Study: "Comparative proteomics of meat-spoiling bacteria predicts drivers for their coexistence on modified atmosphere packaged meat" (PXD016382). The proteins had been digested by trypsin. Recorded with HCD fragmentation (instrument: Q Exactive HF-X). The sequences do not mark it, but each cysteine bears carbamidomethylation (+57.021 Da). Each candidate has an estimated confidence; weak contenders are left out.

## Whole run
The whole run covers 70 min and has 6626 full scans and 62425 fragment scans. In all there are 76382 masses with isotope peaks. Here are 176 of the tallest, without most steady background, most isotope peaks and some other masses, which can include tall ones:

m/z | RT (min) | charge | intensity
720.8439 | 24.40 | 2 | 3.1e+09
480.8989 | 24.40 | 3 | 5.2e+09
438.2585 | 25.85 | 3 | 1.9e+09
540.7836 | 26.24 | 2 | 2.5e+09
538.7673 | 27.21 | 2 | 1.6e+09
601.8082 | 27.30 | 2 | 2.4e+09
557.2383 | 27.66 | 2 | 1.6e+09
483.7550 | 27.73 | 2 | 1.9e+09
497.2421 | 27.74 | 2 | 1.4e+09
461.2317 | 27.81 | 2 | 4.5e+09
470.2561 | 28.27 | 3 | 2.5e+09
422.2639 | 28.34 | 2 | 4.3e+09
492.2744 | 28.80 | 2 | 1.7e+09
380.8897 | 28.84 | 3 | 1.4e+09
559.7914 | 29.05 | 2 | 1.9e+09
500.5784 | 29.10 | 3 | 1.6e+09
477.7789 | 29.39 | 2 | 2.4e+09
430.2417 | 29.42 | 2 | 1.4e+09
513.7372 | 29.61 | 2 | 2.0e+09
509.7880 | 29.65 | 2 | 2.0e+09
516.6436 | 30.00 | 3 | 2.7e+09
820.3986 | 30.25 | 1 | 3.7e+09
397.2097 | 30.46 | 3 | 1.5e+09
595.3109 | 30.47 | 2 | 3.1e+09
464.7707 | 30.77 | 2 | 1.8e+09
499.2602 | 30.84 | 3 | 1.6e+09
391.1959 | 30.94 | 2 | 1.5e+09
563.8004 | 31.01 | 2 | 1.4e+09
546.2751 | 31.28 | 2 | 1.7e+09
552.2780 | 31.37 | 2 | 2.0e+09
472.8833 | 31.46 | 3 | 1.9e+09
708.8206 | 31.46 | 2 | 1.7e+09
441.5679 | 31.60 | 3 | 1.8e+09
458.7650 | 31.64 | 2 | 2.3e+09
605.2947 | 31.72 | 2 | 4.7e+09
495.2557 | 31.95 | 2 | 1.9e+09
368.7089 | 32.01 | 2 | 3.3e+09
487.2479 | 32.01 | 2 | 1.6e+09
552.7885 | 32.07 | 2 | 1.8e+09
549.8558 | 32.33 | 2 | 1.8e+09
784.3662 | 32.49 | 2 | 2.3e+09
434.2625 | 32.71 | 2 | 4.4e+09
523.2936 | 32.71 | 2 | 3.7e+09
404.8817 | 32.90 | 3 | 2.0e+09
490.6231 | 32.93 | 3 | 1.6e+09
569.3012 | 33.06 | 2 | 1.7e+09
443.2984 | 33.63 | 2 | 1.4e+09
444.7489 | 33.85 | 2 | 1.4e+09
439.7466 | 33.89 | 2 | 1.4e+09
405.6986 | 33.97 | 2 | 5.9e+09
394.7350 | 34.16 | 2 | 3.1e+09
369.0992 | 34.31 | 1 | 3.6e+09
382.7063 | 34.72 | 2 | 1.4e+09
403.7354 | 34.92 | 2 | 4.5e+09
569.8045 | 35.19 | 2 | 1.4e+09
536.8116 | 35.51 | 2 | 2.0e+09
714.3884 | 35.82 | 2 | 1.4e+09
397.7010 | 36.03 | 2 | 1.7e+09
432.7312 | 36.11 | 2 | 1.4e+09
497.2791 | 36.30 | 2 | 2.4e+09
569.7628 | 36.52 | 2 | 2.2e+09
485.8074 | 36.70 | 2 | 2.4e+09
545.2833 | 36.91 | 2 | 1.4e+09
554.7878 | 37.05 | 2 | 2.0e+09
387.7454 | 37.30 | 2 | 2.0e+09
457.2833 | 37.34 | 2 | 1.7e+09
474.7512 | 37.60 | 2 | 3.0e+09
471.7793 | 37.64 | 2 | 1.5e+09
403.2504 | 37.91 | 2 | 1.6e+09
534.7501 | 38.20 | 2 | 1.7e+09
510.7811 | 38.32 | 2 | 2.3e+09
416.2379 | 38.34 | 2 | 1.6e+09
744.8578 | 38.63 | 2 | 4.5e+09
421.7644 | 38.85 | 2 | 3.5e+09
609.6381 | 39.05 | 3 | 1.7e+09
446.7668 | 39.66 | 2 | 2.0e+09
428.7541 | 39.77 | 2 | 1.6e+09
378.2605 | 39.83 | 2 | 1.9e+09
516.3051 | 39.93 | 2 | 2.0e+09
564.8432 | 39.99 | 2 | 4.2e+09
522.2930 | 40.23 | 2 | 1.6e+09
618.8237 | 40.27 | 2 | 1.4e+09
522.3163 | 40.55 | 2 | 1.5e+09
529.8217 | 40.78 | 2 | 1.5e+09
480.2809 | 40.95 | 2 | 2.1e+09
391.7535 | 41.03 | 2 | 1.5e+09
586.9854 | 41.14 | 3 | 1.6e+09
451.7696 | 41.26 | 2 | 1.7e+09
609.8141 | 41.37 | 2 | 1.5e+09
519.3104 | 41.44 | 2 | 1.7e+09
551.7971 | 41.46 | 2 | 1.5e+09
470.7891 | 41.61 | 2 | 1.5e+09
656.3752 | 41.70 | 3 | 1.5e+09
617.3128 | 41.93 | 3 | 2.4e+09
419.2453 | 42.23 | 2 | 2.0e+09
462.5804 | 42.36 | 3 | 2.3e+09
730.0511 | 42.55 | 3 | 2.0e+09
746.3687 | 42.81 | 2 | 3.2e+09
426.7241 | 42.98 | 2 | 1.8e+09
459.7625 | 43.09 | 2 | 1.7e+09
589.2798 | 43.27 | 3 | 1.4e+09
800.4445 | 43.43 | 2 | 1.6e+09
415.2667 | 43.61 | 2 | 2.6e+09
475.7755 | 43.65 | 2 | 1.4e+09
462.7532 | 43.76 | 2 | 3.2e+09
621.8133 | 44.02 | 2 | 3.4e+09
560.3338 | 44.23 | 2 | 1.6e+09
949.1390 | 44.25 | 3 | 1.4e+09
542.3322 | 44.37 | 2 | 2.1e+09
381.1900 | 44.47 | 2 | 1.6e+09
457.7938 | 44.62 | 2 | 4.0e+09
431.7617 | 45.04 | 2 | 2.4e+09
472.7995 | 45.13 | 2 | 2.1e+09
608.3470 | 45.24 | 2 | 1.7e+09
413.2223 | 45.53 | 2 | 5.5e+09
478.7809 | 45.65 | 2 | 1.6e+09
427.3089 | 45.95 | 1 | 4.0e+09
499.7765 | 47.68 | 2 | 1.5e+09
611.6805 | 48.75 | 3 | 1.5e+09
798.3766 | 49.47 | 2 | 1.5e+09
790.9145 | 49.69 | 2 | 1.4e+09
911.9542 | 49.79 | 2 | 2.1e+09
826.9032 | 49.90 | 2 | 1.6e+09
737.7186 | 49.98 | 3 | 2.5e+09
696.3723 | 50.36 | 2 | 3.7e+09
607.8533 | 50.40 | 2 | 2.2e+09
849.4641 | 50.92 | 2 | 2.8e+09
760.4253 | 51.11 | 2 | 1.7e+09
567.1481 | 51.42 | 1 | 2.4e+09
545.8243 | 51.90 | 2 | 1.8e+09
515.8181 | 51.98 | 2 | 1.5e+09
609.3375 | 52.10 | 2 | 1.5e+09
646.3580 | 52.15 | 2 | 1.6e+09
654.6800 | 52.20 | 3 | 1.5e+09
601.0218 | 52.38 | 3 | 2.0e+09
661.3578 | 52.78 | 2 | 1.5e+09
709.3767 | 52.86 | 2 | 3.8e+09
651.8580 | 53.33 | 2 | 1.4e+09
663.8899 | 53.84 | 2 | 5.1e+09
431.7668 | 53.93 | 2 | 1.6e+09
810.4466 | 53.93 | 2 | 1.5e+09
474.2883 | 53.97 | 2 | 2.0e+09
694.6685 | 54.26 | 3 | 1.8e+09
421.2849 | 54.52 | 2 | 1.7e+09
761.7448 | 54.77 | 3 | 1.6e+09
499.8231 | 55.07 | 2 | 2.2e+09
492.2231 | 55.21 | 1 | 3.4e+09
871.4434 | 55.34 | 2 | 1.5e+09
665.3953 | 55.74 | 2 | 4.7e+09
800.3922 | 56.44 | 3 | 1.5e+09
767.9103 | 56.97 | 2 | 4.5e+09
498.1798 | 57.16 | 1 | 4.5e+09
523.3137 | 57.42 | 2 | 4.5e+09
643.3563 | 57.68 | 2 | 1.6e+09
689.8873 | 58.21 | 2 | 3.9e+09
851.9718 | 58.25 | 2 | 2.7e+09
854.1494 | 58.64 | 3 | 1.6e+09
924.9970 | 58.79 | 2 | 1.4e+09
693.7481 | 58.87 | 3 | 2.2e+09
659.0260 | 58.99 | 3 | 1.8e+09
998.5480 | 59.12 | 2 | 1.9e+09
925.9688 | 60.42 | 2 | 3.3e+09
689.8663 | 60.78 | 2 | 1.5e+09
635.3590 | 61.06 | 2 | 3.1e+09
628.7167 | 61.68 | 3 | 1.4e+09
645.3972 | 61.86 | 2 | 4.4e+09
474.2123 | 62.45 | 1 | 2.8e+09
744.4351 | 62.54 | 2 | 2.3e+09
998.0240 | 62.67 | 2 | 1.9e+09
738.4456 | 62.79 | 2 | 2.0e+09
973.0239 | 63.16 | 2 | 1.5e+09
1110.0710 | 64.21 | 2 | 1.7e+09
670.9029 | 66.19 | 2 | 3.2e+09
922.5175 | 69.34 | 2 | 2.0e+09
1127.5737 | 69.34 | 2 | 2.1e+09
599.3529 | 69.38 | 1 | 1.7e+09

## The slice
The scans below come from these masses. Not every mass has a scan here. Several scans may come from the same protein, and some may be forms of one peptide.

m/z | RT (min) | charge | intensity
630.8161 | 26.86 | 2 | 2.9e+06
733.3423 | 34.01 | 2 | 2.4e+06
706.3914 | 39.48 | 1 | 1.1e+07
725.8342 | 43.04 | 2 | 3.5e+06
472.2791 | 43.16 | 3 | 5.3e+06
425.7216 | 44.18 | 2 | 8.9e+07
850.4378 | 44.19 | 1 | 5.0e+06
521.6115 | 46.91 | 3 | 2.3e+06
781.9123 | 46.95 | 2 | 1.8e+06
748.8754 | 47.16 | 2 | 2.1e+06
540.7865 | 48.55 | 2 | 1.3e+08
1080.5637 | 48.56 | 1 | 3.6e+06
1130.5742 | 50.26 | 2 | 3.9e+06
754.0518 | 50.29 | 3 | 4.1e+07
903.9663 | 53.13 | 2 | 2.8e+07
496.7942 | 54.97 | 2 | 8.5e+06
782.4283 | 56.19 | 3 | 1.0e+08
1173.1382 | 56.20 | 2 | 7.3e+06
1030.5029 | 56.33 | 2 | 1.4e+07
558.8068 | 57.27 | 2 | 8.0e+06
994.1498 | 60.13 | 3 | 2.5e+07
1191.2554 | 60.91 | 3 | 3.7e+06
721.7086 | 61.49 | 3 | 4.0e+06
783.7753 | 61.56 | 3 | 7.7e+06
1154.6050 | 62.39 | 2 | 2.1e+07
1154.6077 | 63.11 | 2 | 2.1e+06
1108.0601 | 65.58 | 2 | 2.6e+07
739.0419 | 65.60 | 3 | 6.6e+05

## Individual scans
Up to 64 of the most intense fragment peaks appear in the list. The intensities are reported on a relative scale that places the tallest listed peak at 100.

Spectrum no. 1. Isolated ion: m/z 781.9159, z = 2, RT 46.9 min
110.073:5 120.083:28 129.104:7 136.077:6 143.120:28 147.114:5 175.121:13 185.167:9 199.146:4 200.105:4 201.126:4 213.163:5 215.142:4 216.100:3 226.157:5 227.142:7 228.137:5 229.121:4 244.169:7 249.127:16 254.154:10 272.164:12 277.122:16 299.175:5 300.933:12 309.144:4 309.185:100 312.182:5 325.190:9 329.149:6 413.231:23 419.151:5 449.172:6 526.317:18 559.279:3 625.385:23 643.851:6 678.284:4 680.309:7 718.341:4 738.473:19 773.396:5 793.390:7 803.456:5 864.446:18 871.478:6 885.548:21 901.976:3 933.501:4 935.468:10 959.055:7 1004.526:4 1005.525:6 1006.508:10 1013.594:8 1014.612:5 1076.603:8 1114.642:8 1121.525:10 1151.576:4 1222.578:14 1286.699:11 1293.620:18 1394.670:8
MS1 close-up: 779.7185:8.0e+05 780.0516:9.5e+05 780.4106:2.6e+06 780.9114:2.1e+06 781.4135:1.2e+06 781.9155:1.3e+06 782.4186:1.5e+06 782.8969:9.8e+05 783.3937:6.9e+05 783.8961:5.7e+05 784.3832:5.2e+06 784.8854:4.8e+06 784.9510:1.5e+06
What each peak is:
m/z 175.121: y1
m/z 312.182: y2
m/z 413.231: y3
m/z 526.317: y4
m/z 625.385: y5
m/z 738.473: y6
m/z 885.548: y7
m/z 1013.594: y8
m/z 1114.642: y9
m/z 1286.699: y11
m/z 643.851: y11++
m/z 277.122: b2
m/z 449.172: b4
m/z 678.284: b6
m/z 249.127: a2
m/z 773.396: precursor-NH3++
m/z 110.073: immonium H
m/z 120.083: immonium F
ID: FEGDTQFIVITHR
Chance of being right: 99%

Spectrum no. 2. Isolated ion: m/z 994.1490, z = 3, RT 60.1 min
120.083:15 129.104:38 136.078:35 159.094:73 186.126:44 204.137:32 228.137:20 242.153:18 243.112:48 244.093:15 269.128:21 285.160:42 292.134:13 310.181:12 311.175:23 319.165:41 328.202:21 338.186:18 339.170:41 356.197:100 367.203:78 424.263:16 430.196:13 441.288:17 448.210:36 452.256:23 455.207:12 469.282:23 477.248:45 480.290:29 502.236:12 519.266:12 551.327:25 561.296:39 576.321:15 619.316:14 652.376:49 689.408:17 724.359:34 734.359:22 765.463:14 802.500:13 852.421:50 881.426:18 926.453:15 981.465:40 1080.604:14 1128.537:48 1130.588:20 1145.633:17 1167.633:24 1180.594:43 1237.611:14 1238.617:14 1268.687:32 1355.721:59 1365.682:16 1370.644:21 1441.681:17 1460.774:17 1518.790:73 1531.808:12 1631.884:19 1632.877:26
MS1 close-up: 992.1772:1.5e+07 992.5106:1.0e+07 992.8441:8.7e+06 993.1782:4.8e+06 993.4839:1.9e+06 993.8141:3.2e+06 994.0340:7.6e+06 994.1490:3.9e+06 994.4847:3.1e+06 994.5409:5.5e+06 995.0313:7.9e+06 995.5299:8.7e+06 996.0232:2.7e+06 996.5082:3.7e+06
What each peak is:
m/z 204.137: y2
m/z 319.165: y3
m/z 448.210: y4
m/z 561.296: y5
m/z 724.359: y6
m/z 852.421: y8
m/z 981.465: y9
m/z 1128.537: y10
m/z 1370.644: y12
m/z 1441.681: y13
m/z 734.359: b6
m/z 881.426: b7
m/z 1180.594: b9
m/z 1237.611: b10
m/z 1365.682: b12
m/z 129.104: y1-H2O
m/z 186.126: y2-H2O
m/z 430.196: y4-H2O
m/z 292.134: internal GAY
m/z 120.083: immonium F
m/z 136.078: immonium Y
m/z 159.094: immonium W
m/z 1238.617: b10 isotope
ID: SIFRDDFLWGGATAANQFEGAYLEDGK as its M+2 isotope
Chance of being right: 95%

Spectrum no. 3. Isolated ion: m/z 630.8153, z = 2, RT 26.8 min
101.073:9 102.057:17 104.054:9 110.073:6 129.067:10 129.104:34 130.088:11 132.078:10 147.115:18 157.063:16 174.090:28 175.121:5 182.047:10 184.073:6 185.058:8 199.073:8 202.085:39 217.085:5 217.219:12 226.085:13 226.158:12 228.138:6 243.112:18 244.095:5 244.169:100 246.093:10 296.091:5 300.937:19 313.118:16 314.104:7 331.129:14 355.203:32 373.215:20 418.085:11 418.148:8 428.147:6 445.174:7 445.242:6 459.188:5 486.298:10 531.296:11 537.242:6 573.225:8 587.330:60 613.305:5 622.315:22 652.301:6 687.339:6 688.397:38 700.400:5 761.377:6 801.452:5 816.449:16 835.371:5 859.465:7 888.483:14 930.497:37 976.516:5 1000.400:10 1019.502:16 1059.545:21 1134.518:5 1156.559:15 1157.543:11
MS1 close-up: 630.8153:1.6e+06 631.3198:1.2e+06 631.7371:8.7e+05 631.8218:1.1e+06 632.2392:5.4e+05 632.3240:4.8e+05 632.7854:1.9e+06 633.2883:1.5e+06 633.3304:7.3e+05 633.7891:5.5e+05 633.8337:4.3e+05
What each peak is:
m/z 147.115: y1
m/z 244.169: y2
m/z 373.215: y3
m/z 486.298: y4
m/z 688.397: y6
m/z 816.449: y7
m/z 930.497: y8
m/z 1059.545: y9
m/z 202.085: b2
m/z 331.129: b3
m/z 445.174: b4
m/z 129.104: y1-H2O
m/z 130.088: y1-NH3
m/z 226.158: y2-H2O
m/z 355.203: y3-H2O
m/z 184.073: b2-H2O
m/z 185.058: b2-NH3
m/z 313.118: b3-H2O
m/z 314.104: b3-NH3
m/z 428.147: b4-NH3
m/z 174.090: a2
m/z 199.073: internal SE-H2O
m/z 217.085: internal SE
m/z 226.085: internal EN-H2O
m/z 243.112: internal NQ
m/z 244.095: internal EN
m/z 459.188: internal SENQ
m/z 101.073: immonium Q
m/z 102.057: immonium E
ID: NSENQTTIEPK
Chance of being right: 99%

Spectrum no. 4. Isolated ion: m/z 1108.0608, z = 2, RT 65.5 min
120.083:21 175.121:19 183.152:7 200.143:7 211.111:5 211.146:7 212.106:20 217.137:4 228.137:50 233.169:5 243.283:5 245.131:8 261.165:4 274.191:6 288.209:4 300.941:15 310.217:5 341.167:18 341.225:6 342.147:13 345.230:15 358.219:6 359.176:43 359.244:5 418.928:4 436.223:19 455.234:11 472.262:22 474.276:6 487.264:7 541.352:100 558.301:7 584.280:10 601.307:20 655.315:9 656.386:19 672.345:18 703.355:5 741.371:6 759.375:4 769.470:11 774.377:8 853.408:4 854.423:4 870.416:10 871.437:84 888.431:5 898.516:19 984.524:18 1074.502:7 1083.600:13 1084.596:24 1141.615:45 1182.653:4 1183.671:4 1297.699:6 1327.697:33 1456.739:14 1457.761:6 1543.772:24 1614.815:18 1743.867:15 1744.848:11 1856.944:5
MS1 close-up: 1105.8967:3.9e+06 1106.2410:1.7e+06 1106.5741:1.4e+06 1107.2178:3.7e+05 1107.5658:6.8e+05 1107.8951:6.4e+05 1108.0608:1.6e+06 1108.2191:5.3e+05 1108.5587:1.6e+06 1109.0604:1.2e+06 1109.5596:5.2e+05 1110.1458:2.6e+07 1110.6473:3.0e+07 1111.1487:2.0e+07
What each peak is:
m/z 175.121: y1
m/z 288.209: y2
m/z 345.230: y3
m/z 541.352: y5
m/z 656.386: y6
m/z 769.470: y7
m/z 898.516: y8
m/z 1084.596: y9
m/z 1141.615: y10
m/z 1327.697: y11
m/z 1456.739: y12
m/z 1543.772: y13
m/z 1614.815: y14
m/z 1743.867: y15
m/z 1856.944: y16
m/z 212.106: b2
m/z 359.176: b3
m/z 472.262: b4
m/z 601.307: b5
m/z 672.345: b6
m/z 759.375: b7
m/z 888.431: b8
m/z 1074.502: b9
m/z 341.167: b3-H2O
m/z 342.147: b3-NH3
m/z 455.234: b4-NH3
m/z 584.280: b5-NH3
m/z 655.315: b6-NH3
m/z 741.371: b7-H2O
m/z 870.416: b8-H2O
m/z 217.137: internal PF-CO
m/z 233.169: internal FL-CO
m/z 245.131: internal PF
m/z 261.165: internal FL
m/z 358.219: internal PFL
m/z 487.264: internal PFLE
m/z 558.301: internal PFLEA
m/z 120.083: immonium F
ID: NPFLEASEWGWEIDPVGLR
Chance of being right: 99%

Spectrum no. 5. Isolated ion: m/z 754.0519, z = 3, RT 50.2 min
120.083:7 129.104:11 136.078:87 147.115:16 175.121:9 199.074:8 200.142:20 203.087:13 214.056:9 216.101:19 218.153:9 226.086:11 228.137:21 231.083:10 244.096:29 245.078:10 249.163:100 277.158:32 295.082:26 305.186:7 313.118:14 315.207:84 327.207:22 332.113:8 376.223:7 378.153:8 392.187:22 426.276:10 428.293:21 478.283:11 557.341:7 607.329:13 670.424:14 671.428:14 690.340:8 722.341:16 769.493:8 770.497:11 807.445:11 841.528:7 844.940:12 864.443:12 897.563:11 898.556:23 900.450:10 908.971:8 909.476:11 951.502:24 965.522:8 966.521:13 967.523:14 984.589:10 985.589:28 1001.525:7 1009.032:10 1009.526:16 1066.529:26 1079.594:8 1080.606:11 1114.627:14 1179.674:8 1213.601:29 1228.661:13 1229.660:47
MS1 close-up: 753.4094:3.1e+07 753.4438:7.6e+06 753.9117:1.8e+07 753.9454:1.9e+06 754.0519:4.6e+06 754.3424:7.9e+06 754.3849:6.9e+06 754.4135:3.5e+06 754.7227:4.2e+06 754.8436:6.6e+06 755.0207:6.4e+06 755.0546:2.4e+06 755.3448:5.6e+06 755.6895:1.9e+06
What each peak is:
m/z 147.115: y1
m/z 218.153: y2
m/z 305.186: y3
m/z 376.223: y4
m/z 1001.525: y9
m/z 844.940: y15++
m/z 908.971: y16++
m/z 965.522: y17++
m/z 1009.032: y18++
m/z 244.096: b2
m/z 129.104: y1-H2O
m/z 200.142: y2-H2O
m/z 900.450: y16-NH3++
m/z 226.086: b2-H2O
m/z 313.118: b3-H2O
m/z 216.101: a2
m/z 120.083: immonium F
m/z 909.476: y16++ isotope
m/z 1009.526: y18++ isotope
ID: NESLQNNFQALHNQFVASAK
Chance of being right: 90%
Likely interfering peptide: M[Oxidation]M[Oxidation]FDGSSIEGFVR/2 at m/z 754.34, with y1 175.121, b2 295.082, y4 478.283, y5 607.329, y7 807.445, y9 951.502, y10 1066.529, y11 1213.601

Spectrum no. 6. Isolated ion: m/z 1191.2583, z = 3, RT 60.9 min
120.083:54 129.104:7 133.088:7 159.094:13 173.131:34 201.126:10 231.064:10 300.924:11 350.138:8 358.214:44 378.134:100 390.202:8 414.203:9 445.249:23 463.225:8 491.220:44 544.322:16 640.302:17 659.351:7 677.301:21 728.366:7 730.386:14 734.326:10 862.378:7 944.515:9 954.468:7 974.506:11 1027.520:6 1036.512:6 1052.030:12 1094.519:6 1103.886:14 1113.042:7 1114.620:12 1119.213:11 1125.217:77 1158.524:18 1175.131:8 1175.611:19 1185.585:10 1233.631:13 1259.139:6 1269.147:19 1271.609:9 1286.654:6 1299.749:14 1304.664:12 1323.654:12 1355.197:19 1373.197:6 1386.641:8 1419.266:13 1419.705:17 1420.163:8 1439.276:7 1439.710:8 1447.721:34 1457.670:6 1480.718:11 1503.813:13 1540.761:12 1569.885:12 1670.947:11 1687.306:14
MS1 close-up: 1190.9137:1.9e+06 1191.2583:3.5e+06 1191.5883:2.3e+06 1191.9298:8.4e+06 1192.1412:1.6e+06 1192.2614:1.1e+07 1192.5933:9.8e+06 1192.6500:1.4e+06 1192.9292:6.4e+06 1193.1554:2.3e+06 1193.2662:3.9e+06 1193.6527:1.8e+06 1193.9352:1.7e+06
What each peak is:
m/z 358.214: y4
m/z 445.249: y5
m/z 544.322: y6
m/z 659.351: y7
m/z 730.386: y8
m/z 944.515: y10
m/z 1114.620: y12
m/z 1299.749: y14
m/z 974.506: y20++
m/z 1233.631: y24++
m/z 1269.147: y25++
m/z 1304.664: y26++
m/z 1355.197: y27++
m/z 1447.721: y30++
m/z 1540.761: y31++
m/z 231.064: b2
m/z 378.134: b3
m/z 491.220: b4
m/z 677.301: b5
m/z 734.326: b6
m/z 862.378: b8
m/z 129.104: y1-H2O
m/z 350.138: a3
m/z 463.225: a4
m/z 120.083: immonium F
m/z 159.094: immonium W
ID: DDFLWGGATAANQFEGAYLEDGKGLTIADVSPGGK as its M+1 isotope
Chance of being right: 90%

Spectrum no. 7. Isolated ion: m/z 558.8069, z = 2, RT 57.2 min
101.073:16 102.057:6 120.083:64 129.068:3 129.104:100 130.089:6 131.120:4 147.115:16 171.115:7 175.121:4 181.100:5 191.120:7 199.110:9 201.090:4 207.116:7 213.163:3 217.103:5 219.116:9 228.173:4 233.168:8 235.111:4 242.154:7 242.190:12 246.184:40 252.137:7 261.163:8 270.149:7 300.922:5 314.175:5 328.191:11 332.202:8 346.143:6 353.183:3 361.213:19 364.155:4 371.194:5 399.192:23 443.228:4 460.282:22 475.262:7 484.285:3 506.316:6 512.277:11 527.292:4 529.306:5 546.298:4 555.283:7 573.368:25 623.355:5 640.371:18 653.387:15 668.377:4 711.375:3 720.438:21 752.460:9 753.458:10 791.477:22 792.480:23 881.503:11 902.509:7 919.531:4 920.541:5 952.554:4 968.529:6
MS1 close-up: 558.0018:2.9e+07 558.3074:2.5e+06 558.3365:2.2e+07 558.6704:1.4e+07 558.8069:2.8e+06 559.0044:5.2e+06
What each peak is:
m/z 175.121: y1
m/z 506.316: y4
m/z 653.387: y5
m/z 752.460: y6
m/z 881.503: y7
m/z 968.529: y8
m/z 235.111: b2
m/z 364.155: b3
m/z 217.103: b2-H2O
m/z 346.143: b3-H2O
m/z 207.116: a2
m/z 102.057: immonium E
m/z 120.083: immonium F
m/z 753.458: y6 isotope
ID: FSEVFFAIR as its M+1 isotope
Chance of being right: 90%

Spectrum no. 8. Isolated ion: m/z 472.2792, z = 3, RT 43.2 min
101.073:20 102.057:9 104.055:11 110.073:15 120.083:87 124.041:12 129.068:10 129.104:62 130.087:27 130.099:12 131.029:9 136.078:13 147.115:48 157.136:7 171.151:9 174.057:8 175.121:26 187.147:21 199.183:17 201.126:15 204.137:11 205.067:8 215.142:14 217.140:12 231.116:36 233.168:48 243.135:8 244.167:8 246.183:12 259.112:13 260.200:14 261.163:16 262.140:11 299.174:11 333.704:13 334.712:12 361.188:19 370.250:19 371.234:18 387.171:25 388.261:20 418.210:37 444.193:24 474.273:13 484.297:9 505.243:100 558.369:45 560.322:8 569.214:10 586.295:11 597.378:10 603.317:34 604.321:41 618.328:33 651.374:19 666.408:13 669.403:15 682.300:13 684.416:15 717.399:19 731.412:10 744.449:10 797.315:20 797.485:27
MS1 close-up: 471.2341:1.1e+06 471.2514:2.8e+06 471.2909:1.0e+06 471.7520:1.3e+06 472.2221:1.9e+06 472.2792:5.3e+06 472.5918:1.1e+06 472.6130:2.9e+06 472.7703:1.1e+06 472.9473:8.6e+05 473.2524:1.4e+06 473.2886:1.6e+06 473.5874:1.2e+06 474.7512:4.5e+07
What each peak is:
m/z 175.121: y1
m/z 361.188: y3
m/z 418.210: y4
m/z 505.243: y5
m/z 618.328: y6
m/z 731.412: y7
m/z 370.250: b3
m/z 484.297: b4
m/z 597.378: b5
m/z 684.416: b6
m/z 666.408: b6-H2O
m/z 333.704: b6-H2O++
m/z 371.234: internal LLSG
m/z 101.073: immonium Q
m/z 102.057: immonium E
ID: KLQNLSLLSGGER
Chance of being right: 99%

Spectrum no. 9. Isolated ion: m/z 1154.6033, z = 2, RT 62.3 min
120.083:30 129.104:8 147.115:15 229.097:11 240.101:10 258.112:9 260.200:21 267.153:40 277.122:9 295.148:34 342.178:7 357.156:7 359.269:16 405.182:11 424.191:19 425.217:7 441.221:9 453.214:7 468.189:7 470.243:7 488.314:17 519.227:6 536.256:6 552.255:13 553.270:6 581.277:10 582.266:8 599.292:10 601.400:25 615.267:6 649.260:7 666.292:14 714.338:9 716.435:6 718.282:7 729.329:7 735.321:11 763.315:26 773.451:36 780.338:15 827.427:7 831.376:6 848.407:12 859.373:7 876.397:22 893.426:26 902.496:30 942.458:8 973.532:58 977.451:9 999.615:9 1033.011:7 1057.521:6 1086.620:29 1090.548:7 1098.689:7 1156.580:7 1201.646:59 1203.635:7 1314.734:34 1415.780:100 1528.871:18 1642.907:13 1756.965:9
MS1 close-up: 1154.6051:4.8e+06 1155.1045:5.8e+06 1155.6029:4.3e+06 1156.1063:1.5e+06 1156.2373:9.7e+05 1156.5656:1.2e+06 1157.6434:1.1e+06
What each peak is:
m/z 147.115: y1
m/z 260.200: y2
m/z 359.269: y3
m/z 488.314: y4
m/z 601.400: y5
m/z 716.435: y6
m/z 773.451: y7
m/z 902.496: y8
m/z 973.532: y9
m/z 1086.620: y10
m/z 1201.646: y11
m/z 1314.734: y12
m/z 1415.780: y13
m/z 1528.871: y14
m/z 1642.907: y15
m/z 1756.965: y16
m/z 295.148: b2
m/z 424.191: b3
m/z 552.255: b4
m/z 666.292: b5
m/z 780.338: b6
m/z 893.426: b7
m/z 129.104: y1-H2O
m/z 763.315: b6-NH3
m/z 876.397: b7-NH3
m/z 977.451: b8-NH3
m/z 267.153: a2
m/z 229.097: internal NN
m/z 240.101: internal EQ-H2O
m/z 258.112: internal EQ
m/z 277.122: internal FE
m/z 357.156: internal QNN
m/z 405.182: internal FEQ
m/z 470.243: internal QNNI
m/z 519.227: internal FEQN
m/z 120.083: immonium F
ID: FFEQNNITLDIAEGDLEVIK
Chance of being right: 99%

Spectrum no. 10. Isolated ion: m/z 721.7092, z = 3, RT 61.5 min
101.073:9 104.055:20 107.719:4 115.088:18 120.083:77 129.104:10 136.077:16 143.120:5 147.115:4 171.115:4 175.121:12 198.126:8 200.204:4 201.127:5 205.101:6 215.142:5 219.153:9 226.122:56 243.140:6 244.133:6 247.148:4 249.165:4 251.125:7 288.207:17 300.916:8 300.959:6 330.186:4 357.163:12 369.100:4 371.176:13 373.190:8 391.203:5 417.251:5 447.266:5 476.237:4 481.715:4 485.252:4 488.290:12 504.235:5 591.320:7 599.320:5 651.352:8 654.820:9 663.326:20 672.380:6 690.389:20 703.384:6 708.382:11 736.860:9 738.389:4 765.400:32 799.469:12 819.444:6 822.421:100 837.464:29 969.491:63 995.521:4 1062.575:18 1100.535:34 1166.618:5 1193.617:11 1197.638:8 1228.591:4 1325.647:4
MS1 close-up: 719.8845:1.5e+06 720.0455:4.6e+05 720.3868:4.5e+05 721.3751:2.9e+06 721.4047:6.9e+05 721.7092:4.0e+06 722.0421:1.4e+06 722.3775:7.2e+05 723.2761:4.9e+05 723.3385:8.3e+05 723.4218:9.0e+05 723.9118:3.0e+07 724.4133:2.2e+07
What each peak is:
m/z 175.121: y1
m/z 288.207: y2
m/z 417.251: y3
m/z 488.290: y4
m/z 651.352: y5
m/z 708.382: y6
m/z 765.400: y7
m/z 822.421: y8
m/z 969.491: y9
m/z 485.252: y9++
m/z 1100.535: y10
m/z 1228.591: y11
m/z 1325.647: y12
m/z 663.326: y12++
m/z 736.860: y13++
m/z 244.133: b2
m/z 391.203: b3
m/z 591.320: b5
m/z 690.389: b6
m/z 837.464: b7
m/z 1062.575: b9
m/z 1193.617: b10
m/z 654.820: y12-NH3++
m/z 226.122: b2-H2O
m/z 373.190: b3-H2O
m/z 672.380: b6-H2O
m/z 819.444: b7-H2O
m/z 201.127: internal SI
m/z 205.101: internal FG
m/z 219.153: internal VF-CO
m/z 247.148: internal VF
m/z 357.163: internal PQM
m/z 447.266: internal FSIV
m/z 504.235: internal FPQM
m/z 101.073: immonium Q
m/z 104.055: immonium M
m/z 120.083: immonium F
m/z 136.077: immonium Y
ID: DKFSIVFPQMFGGGYAELR as its M+1 isotope
Chance of being right: 99%

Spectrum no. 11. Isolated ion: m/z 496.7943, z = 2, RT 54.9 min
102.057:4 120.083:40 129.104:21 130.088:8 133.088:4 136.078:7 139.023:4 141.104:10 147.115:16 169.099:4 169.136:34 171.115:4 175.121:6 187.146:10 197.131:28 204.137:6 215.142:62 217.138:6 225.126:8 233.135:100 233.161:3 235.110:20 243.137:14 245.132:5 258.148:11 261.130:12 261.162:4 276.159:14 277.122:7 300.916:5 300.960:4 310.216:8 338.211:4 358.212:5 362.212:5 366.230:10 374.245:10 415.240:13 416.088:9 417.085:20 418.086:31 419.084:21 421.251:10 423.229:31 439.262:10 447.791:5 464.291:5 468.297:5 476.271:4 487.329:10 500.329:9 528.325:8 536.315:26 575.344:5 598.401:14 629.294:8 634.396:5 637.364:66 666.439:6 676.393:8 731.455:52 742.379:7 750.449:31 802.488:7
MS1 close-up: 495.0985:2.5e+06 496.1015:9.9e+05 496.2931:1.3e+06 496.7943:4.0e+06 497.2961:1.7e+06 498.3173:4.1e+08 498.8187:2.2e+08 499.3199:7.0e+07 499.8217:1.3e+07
What each peak is:
m/z 147.115: y1
m/z 276.159: y2
m/z 423.229: y3
m/z 536.315: y4
m/z 637.364: y5
m/z 750.449: y6
m/z 243.137: b2
m/z 129.104: y1-H2O
m/z 130.088: y1-NH3
m/z 258.148: y2-H2O
m/z 225.126: b2-H2O
m/z 338.211: b3-H2O
m/z 439.262: b4-H2O
m/z 102.057: a1
m/z 215.142: a2
m/z 362.212: internal TLF
m/z 120.083: immonium F
ID: ELITLFEK
Chance of being right: 99%

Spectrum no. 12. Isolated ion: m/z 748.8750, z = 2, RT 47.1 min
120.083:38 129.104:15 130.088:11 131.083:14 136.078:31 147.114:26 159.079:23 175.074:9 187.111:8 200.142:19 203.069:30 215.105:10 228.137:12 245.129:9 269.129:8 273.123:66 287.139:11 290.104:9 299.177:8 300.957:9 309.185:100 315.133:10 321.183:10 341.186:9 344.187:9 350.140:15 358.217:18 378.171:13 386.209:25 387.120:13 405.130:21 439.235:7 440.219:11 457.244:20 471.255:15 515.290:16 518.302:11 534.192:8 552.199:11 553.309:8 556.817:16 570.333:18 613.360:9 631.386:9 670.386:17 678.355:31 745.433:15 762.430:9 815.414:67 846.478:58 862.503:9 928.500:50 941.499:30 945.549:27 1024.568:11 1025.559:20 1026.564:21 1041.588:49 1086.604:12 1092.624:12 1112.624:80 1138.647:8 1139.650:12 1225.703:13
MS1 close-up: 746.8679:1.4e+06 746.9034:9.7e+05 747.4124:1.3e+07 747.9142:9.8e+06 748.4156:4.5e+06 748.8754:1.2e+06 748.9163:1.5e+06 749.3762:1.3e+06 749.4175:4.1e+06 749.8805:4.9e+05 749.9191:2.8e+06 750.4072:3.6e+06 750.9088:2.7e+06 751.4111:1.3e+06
What each peak is: no ion series assigned
ID: unassigned

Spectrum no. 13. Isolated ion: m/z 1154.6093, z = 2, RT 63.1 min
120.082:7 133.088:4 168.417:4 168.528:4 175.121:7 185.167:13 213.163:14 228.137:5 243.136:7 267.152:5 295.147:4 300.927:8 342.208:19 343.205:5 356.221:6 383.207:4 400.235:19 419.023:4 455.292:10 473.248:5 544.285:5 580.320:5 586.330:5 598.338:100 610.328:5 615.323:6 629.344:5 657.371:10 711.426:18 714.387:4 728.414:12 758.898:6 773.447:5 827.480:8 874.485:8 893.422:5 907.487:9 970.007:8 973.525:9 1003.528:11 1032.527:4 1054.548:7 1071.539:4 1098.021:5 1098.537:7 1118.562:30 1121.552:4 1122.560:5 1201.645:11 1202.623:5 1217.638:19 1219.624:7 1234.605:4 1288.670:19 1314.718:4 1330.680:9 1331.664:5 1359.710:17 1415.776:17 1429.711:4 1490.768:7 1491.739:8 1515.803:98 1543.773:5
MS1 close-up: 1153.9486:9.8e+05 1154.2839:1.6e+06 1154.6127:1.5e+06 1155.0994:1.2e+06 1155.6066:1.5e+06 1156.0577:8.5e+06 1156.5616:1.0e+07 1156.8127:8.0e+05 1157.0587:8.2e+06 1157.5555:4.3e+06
Same precursor as scan 9. Recurring here: scan 9's b2, b7, y7, y9, y11, y12 and y13.
What each peak is:
m/z 773.447: y7
m/z 973.525: y9
m/z 1201.645: y11
m/z 1314.718: y12
m/z 1415.776: y13
m/z 295.147: b2
m/z 893.422: b7
m/z 267.152: a2
m/z 120.082: immonium F
ID: FFEQNNITLDIAEGDLEVIK
Chance of being right: 90%

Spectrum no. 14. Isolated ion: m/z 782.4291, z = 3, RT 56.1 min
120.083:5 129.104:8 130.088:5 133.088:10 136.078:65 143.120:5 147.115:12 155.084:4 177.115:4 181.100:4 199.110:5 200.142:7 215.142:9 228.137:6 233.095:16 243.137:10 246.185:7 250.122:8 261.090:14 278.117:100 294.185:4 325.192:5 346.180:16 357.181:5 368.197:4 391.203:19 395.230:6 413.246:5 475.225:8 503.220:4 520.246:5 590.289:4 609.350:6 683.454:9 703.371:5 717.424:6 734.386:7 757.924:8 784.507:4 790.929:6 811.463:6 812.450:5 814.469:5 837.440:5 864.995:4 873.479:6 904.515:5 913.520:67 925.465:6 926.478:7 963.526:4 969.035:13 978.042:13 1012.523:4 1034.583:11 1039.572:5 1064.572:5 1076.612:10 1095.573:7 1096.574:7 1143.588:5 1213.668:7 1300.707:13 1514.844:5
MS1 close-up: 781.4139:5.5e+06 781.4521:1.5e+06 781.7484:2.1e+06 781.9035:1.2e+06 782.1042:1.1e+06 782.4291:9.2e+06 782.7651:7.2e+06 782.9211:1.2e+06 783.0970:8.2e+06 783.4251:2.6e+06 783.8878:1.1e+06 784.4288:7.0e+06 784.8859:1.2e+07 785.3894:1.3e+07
What each peak is:
m/z 147.115: y1
m/z 246.185: y2
m/z 683.454: y6
m/z 784.507: y7
m/z 1076.612: y9
m/z 1213.668: y10
m/z 1300.707: y11
m/z 1514.844: y13
m/z 757.924: y13++
m/z 814.469: y14++
m/z 864.995: y15++
m/z 913.520: y16++
m/z 978.042: y17++
m/z 1034.583: y18++
m/z 278.117: b2
m/z 391.203: b3
m/z 520.246: b4
m/z 129.104: y1-H2O
m/z 130.088: y1-NH3
m/z 904.515: y16-H2O++
m/z 969.035: y17-H2O++
m/z 261.090: b2-NH3
m/z 503.220: b4-NH3
m/z 250.122: a2
m/z 181.100: internal PT-H2O
m/z 199.110: internal PT
m/z 200.142: internal NI-CO
m/z 215.142: internal TI
m/z 228.137: internal NI
m/z 243.137: internal IE
m/z 325.192: internal PLN
m/z 357.181: internal NIE
m/z 413.246: internal PTIT
m/z 136.078: immonium Y
ID: YNIEPTITISHYETPLNLVK
Chance of being right: 99%

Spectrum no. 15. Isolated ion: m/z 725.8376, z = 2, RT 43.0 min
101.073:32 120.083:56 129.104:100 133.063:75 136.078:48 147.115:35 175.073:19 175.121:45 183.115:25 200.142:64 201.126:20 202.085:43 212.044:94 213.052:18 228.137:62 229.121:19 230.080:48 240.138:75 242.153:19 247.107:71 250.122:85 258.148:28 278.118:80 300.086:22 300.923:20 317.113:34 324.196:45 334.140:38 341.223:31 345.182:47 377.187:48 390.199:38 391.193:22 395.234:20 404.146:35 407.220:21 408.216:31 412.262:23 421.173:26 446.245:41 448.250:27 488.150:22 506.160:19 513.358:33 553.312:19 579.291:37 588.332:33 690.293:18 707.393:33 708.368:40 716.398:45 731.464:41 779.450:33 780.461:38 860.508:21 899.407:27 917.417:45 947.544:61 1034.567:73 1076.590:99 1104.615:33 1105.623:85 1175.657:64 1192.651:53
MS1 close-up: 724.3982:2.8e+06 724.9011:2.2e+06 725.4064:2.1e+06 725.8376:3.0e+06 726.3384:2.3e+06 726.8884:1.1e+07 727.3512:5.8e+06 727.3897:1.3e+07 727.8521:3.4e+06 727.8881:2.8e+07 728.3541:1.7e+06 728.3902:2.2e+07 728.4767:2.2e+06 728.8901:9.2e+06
What each peak is:
m/z 133.063: y1
m/z 247.107: y2
m/z 334.140: y3
m/z 421.173: y4
m/z 228.137: b2
m/z 341.223: b3
m/z 412.262: b4
m/z 917.417: b9
m/z 230.080: y2-NH3
m/z 317.113: y3-NH3
m/z 404.146: y4-NH3
m/z 324.196: b3-NH3
m/z 395.234: b4-NH3
m/z 899.407: b9-H2O
m/z 101.073: a1
m/z 200.142: a2
ID: QVIASN[Deamidated]GMDLSSNN
Chance of being right: 95%

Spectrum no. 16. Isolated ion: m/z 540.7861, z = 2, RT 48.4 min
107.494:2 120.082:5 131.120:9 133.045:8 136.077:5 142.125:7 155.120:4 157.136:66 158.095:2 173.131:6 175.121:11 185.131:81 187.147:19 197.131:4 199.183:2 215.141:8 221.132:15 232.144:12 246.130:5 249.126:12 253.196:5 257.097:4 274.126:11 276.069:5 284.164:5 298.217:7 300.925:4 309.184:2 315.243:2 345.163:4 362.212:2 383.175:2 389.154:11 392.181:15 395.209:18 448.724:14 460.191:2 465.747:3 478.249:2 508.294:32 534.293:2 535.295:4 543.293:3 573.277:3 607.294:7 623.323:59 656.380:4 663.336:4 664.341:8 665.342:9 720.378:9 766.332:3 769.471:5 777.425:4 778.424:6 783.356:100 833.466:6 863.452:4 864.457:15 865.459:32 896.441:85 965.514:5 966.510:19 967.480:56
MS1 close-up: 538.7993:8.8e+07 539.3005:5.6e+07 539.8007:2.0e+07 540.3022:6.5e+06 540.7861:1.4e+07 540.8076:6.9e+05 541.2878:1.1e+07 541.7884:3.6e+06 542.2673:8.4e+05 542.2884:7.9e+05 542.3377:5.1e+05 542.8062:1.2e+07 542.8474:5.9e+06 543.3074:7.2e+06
What each peak is:
m/z 175.121: y1
m/z 232.144: y2
m/z 395.209: y3
m/z 508.294: y4
m/z 623.323: y5
m/z 783.356: y6
m/z 392.181: y6++
m/z 896.441: y7
m/z 448.724: y7++
m/z 967.480: y8
m/z 185.131: b2
m/z 298.217: b3
m/z 573.277: b5
m/z 158.095: y1-NH3
m/z 766.332: y6-NH3
m/z 383.175: y6-H2O++
m/z 157.136: a2
m/z 246.130: internal LC-CO
m/z 274.126: internal LC
m/z 276.069: internal CD
m/z 345.163: internal ALC
m/z 389.154: internal LCD
m/z 460.191: internal ALCD
m/z 133.045: immonium C(cam)
m/z 136.077: immonium Y
ID: IALCDLYGR
Chance of being right: 99%
Likely interfering peptide: TFIIEVM[Oxidation]GR/2 at m/z 541.30, with b2 249.126, b3 362.212, y4 478.249, y5 607.294, y6 720.378, y7 833.466

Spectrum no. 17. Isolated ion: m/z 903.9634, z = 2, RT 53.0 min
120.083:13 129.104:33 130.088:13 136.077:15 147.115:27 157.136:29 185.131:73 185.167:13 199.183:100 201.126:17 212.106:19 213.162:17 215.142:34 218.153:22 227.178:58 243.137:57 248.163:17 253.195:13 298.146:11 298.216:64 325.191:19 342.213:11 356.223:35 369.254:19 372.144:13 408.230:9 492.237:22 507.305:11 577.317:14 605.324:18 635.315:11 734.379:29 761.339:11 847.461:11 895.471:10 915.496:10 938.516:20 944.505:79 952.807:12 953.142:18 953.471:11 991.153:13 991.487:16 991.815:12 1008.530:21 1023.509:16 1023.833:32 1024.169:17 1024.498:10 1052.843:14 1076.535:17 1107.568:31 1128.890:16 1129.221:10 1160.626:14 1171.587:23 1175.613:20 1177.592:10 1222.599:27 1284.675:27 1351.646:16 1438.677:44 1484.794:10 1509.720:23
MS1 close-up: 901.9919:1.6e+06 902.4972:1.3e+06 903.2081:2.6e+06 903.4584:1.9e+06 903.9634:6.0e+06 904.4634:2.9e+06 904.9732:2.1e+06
What each peak is:
m/z 147.115: y1
m/z 248.163: y2
m/z 492.237: y4
m/z 605.324: y5
m/z 944.505: y8
m/z 1107.568: y9
m/z 1222.599: y10
m/z 1351.646: y11
m/z 1438.677: y12
m/z 1509.720: y13
m/z 185.131: b2
m/z 298.216: b3
m/z 369.254: b4
m/z 129.104: y1-H2O
m/z 130.088: y1-NH3
m/z 157.136: a2
m/z 356.223: internal LEI
m/z 136.077: immonium Y
ID: ALLASEDYPLEIDETK
Chance of being right: 99%

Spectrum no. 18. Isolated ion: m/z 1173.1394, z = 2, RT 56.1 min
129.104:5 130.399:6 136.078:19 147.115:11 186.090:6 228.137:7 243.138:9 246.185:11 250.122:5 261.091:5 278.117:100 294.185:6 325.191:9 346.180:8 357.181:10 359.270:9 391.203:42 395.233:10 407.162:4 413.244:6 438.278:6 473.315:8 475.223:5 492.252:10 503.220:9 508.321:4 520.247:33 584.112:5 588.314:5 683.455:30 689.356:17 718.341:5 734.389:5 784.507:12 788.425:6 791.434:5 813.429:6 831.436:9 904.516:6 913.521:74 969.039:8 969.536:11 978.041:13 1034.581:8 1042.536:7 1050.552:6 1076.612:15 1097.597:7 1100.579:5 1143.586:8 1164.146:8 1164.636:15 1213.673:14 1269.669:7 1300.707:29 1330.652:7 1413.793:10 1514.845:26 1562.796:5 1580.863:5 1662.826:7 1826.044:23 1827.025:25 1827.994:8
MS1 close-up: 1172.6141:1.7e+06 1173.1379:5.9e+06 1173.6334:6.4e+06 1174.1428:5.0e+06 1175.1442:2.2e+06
The same neutral mass as scan 14, at another charge and at about the same time. Recurring here: that scan's y7, y9, y10, y11, y13, y16++, y17++ and y18++.
What each peak is:
m/z 147.115: y1
m/z 246.185: y2
m/z 359.270: y3
m/z 473.315: y4
m/z 683.455: y6
m/z 784.507: y7
m/z 1076.612: y9
m/z 1213.673: y10
m/z 1300.707: y11
m/z 1413.793: y12
m/z 1514.845: y13
m/z 1826.044: y16
m/z 913.521: y16++
m/z 978.041: y17++
m/z 1034.581: y18++
m/z 278.117: b2
m/z 391.203: b3
m/z 520.247: b4
m/z 831.436: b7
m/z 1269.669: b11
m/z 1662.826: b14
m/z 1050.552: b18++
m/z 129.104: y1-H2O
m/z 904.516: y16-H2O++
m/z 969.039: y17-H2O++
m/z 969.536: y17-NH3++
m/z 261.091: b2-NH3
m/z 503.220: b4-NH3
m/z 813.429: b7-H2O
m/z 250.122: a2
m/z 492.252: a4
m/z 1164.636: precursor-NH3++
m/z 228.137: internal NI
m/z 243.138: internal IE
m/z 325.191: internal PLN
m/z 357.181: internal NIE
m/z 413.244: internal PTIT
m/z 438.278: internal PLNL
m/z 136.078: immonium Y
ID: YNIEPTITISHYETPLNLVK
Chance of being right: 99%

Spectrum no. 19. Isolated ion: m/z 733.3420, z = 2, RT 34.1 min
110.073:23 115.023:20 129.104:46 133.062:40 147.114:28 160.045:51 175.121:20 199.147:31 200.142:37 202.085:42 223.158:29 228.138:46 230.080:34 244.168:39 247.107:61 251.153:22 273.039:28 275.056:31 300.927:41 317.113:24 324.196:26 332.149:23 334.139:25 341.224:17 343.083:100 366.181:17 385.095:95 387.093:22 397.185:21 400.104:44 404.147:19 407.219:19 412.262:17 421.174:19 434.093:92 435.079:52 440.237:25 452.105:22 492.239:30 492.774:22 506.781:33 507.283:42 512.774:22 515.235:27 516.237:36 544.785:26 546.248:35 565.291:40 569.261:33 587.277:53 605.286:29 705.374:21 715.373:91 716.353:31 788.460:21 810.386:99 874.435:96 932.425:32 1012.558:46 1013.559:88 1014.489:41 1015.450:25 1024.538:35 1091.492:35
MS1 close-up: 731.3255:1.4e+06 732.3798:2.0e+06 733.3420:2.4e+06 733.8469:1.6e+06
Relative to scan 15, this peptide measures about 15.01 Da heavier. Recurring here: scan 15's b2, b3, b4, y1, y2, y3 and y4. Shifted by that mass: that scan's b9 to 932.425.
What each peak is:
m/z 133.062: y1
m/z 247.107: y2
m/z 334.139: y3
m/z 421.174: y4
m/z 228.138: b2
m/z 341.224: b3
m/z 412.262: b4
m/z 932.425: b9
m/z 230.080: y2-NH3
m/z 317.113: y3-NH3
m/z 404.147: y4-NH3
m/z 324.196: b3-NH3
m/z 200.142: a2
ID: QVIASNGM[Oxidation]DLSSNN
Chance of being right: 98%

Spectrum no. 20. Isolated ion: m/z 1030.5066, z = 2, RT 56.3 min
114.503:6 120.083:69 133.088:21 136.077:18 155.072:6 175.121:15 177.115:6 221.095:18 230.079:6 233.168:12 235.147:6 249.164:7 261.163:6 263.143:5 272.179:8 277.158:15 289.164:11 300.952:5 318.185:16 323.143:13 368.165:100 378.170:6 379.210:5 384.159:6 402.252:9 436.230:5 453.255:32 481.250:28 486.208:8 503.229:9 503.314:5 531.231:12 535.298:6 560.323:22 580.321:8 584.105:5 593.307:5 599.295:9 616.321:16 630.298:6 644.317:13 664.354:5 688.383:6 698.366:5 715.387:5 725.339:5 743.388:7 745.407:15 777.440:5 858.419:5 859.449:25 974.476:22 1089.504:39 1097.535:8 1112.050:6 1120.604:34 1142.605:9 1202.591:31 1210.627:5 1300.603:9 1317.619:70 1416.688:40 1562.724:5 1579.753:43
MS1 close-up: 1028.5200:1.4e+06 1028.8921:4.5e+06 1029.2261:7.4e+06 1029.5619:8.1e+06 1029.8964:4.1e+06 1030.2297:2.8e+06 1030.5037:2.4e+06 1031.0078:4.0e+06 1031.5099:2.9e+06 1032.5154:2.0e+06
What each peak is:
m/z 175.121: y1
m/z 289.164: y2
m/z 402.252: y3
m/z 560.323: y5
m/z 688.383: y6
m/z 745.407: y7
m/z 859.449: y8
m/z 974.476: y9
m/z 1089.504: y10
m/z 1202.591: y11
m/z 1317.619: y12
m/z 1416.688: y13
m/z 1579.753: y14
m/z 221.095: b2
m/z 368.165: b3
m/z 481.250: b4
m/z 644.317: b5
m/z 743.388: b6
m/z 858.419: b7
m/z 1300.603: y12-NH3
m/z 1562.724: y14-NH3
m/z 453.255: a4
m/z 616.321: a5
m/z 715.387: a6
m/z 230.079: internal DN
m/z 233.168: internal FI-CO
m/z 235.147: internal YV-CO
m/z 249.164: internal IY-CO
m/z 261.163: internal FI
m/z 263.143: internal YV
m/z 277.158: internal IY
m/z 318.185: internal GFI
m/z 378.170: internal YVD
m/z 120.083: immonium F
m/z 136.077: immonium Y
ID: YGFIYVDLDDNGQGTLNR
Chance of being right: 99%

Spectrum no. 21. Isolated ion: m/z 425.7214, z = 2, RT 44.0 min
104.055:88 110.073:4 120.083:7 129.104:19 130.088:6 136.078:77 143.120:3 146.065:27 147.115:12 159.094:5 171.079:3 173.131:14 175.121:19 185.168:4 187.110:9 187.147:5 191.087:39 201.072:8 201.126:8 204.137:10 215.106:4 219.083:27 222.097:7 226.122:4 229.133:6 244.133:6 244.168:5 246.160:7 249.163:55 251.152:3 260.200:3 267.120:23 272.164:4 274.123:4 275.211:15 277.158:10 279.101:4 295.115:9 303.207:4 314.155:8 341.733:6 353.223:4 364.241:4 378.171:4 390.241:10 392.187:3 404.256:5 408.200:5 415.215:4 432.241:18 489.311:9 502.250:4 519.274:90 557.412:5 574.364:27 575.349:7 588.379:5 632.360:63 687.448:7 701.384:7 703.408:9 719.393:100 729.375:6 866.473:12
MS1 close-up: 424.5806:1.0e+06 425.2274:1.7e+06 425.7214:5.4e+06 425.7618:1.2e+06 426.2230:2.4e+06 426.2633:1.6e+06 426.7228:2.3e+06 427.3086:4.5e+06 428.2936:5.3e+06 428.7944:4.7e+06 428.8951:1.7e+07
What each peak is:
m/z 175.121: y1
m/z 246.160: y2
m/z 432.241: y3
m/z 519.274: y4
m/z 632.360: y5
m/z 719.393: y6
m/z 219.083: b2
m/z 229.133: y2-NH3
m/z 415.215: y3-NH3
m/z 502.250: y4-NH3
m/z 701.384: y6-H2O
m/z 201.072: b2-H2O
m/z 314.155: b3-H2O
m/z 191.087: a2
m/z 173.131: internal SI-CO
m/z 201.126: internal SI
m/z 274.123: internal SW
m/z 104.055: immonium M
m/z 159.094: immonium W
ID: MSISWAR
Chance of being right: 99%
Likely interfering peptide: MYIYDVVDKK/3 at m/z 425.23, with y1 147.115, y2 275.211, b2 295.115, y3 390.241, b3 408.200, y4 489.311, y5 588.379, y6 703.408, y7 866.473

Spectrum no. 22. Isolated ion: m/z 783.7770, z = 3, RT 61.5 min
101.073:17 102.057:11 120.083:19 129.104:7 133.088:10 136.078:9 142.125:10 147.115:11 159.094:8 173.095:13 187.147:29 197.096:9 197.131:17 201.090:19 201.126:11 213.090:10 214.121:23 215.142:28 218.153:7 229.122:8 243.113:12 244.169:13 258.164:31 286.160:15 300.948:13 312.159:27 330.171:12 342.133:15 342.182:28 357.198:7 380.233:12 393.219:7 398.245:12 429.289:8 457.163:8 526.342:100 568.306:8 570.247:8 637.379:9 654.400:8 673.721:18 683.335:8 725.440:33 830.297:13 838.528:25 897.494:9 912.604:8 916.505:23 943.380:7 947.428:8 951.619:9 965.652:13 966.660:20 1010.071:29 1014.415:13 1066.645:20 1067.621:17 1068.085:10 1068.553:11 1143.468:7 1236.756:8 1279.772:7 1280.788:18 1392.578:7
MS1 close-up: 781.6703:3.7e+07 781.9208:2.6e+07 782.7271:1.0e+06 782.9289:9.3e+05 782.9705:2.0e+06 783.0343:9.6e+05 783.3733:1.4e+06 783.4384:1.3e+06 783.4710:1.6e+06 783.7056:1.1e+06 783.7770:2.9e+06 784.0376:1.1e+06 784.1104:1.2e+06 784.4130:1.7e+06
What each peak is:
m/z 147.115: y1
m/z 429.289: y4
m/z 526.342: y5
m/z 654.400: y6
m/z 725.440: y7
m/z 838.528: y8
m/z 951.619: y9
m/z 1066.645: y10
m/z 1236.756: y12
m/z 1010.071: y19++
m/z 673.721: y19+++
m/z 215.142: b2
m/z 330.171: b3
m/z 129.104: y1-H2O
m/z 637.379: y6-NH3
m/z 197.131: b2-H2O
m/z 312.159: b3-H2O
m/z 187.147: a2
m/z 342.133: internal DPE
m/z 380.233: internal PPGK
m/z 457.163: internal DPED
m/z 568.306: internal PEDLL
m/z 101.073: immonium Q
m/z 102.057: immonium E
ID: LTDPEDLLNTGIDIIAQPPGKK as its M+1 isotope
Chance of being right: 90%

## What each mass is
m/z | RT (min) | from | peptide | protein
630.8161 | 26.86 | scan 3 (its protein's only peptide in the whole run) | NSENQTTIEPK | FMN-binding protein (A0AAW9KAP3) (rests on one peptide)
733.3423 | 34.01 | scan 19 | QVIASNGM[Oxidation]DLSSNN | Glycoside hydrolase family 1 protein (A0AAW9JTG2)
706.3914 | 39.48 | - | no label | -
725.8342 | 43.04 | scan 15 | QVIASN[Deamidated]GMDLSSNN | Glycoside hydrolase family 1 protein (A0AAW9JTG2)
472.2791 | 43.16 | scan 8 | KLQNLSLLSGGER | smc
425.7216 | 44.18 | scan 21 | MSISWAR | Glycoside hydrolase family 1 protein (A0AAW9JTG2)
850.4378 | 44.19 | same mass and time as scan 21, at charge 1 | MSISWAR | Glycoside hydrolase family 1 protein (A0AAW9JTG2)
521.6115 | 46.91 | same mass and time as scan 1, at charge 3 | FEGDTQFIVITHR | smc
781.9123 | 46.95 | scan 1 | FEGDTQFIVITHR | smc
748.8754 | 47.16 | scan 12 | no label | -
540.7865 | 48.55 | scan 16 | IALCDLYGR | Glycoside hydrolase family 1 protein (A0AAW9JTG2)
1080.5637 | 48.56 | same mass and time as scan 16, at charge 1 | IALCDLYGR | Glycoside hydrolase family 1 protein (A0AAW9JTG2)
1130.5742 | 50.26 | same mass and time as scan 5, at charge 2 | NESLQNNFQALHNQFVASAK | Glycoside hydrolase family 1 protein (A0AAW9JTG2)
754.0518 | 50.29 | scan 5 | NESLQNNFQALHNQFVASAK | Glycoside hydrolase family 1 protein (A0AAW9JTG2)
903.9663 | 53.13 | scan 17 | ALLASEDYPLEIDETK | Glycoside hydrolase family 1 protein (A0AAW9JTG2)
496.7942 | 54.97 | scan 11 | ELITLFEK | Glycoside hydrolase family 1 protein (A0AAW9JTG2)
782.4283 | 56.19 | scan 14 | YNIEPTITISHYETPLNLVK | Glycoside hydrolase family 1 protein (A0AAW9JTG2)
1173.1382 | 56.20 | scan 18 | YNIEPTITISHYETPLNLVK | Glycoside hydrolase family 1 protein (A0AAW9JTG2)
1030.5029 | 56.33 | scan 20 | YGFIYVDLDDNGQGTLNR | Glycoside hydrolase family 1 protein (A0AAW9JTG2)
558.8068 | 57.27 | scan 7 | FSEVFFAIR as its M+1 isotope | smc
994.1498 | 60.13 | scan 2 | SIFRDDFLWGGATAANQFEGAYLEDGK as its M+2 isotope | Glycoside hydrolase family 1 protein (A0AAW9JTG2)
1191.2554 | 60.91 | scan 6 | DDFLWGGATAANQFEGAYLEDGKGLTIADVSPGGK as its M+1 isotope | Glycoside hydrolase family 1 protein (A0AAW9JTG2)
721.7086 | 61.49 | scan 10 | DKFSIVFPQMFGGGYAELR as its M+1 isotope | smc
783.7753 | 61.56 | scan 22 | LTDPEDLLNTGIDIIAQPPGKK as its M+1 isotope | smc
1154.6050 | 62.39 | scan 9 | FFEQNNITLDIAEGDLEVIK | Glycoside hydrolase family 1 protein (A0AAW9JTG2)
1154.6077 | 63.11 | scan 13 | FFEQNNITLDIAEGDLEVIK | Glycoside hydrolase family 1 protein (A0AAW9JTG2)
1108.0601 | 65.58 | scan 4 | NPFLEASEWGWEIDPVGLR | Glycoside hydrolase family 1 protein (A0AAW9JTG2)
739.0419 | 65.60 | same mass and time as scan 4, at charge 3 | NPFLEASEWGWEIDPVGLR | Glycoside hydrolase family 1 protein (A0AAW9JTG2)

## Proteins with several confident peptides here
- Scans 1, 7, 8, 10 and 22: 5 peptides of Chromosome partition protein Smc (smc, A0AAW9JV18). These scans cover residues 1034-1095 and 1139-1151 of its 1190 residues.
- Scans 2, 4, 5, 6, 9, 11, 13, 14, 15, 16, 17, 18, 19, 20 and 21: 12 peptides of Glycoside hydrolase family 1 protein (RAK27_07755, A0AAW9JTG2). These scans cover residues 5-43, 47-62, 94-100, 128-147, 156-163, 200-219, 282-301, 337-364, 438-455 and 466-479 of its 479 residues.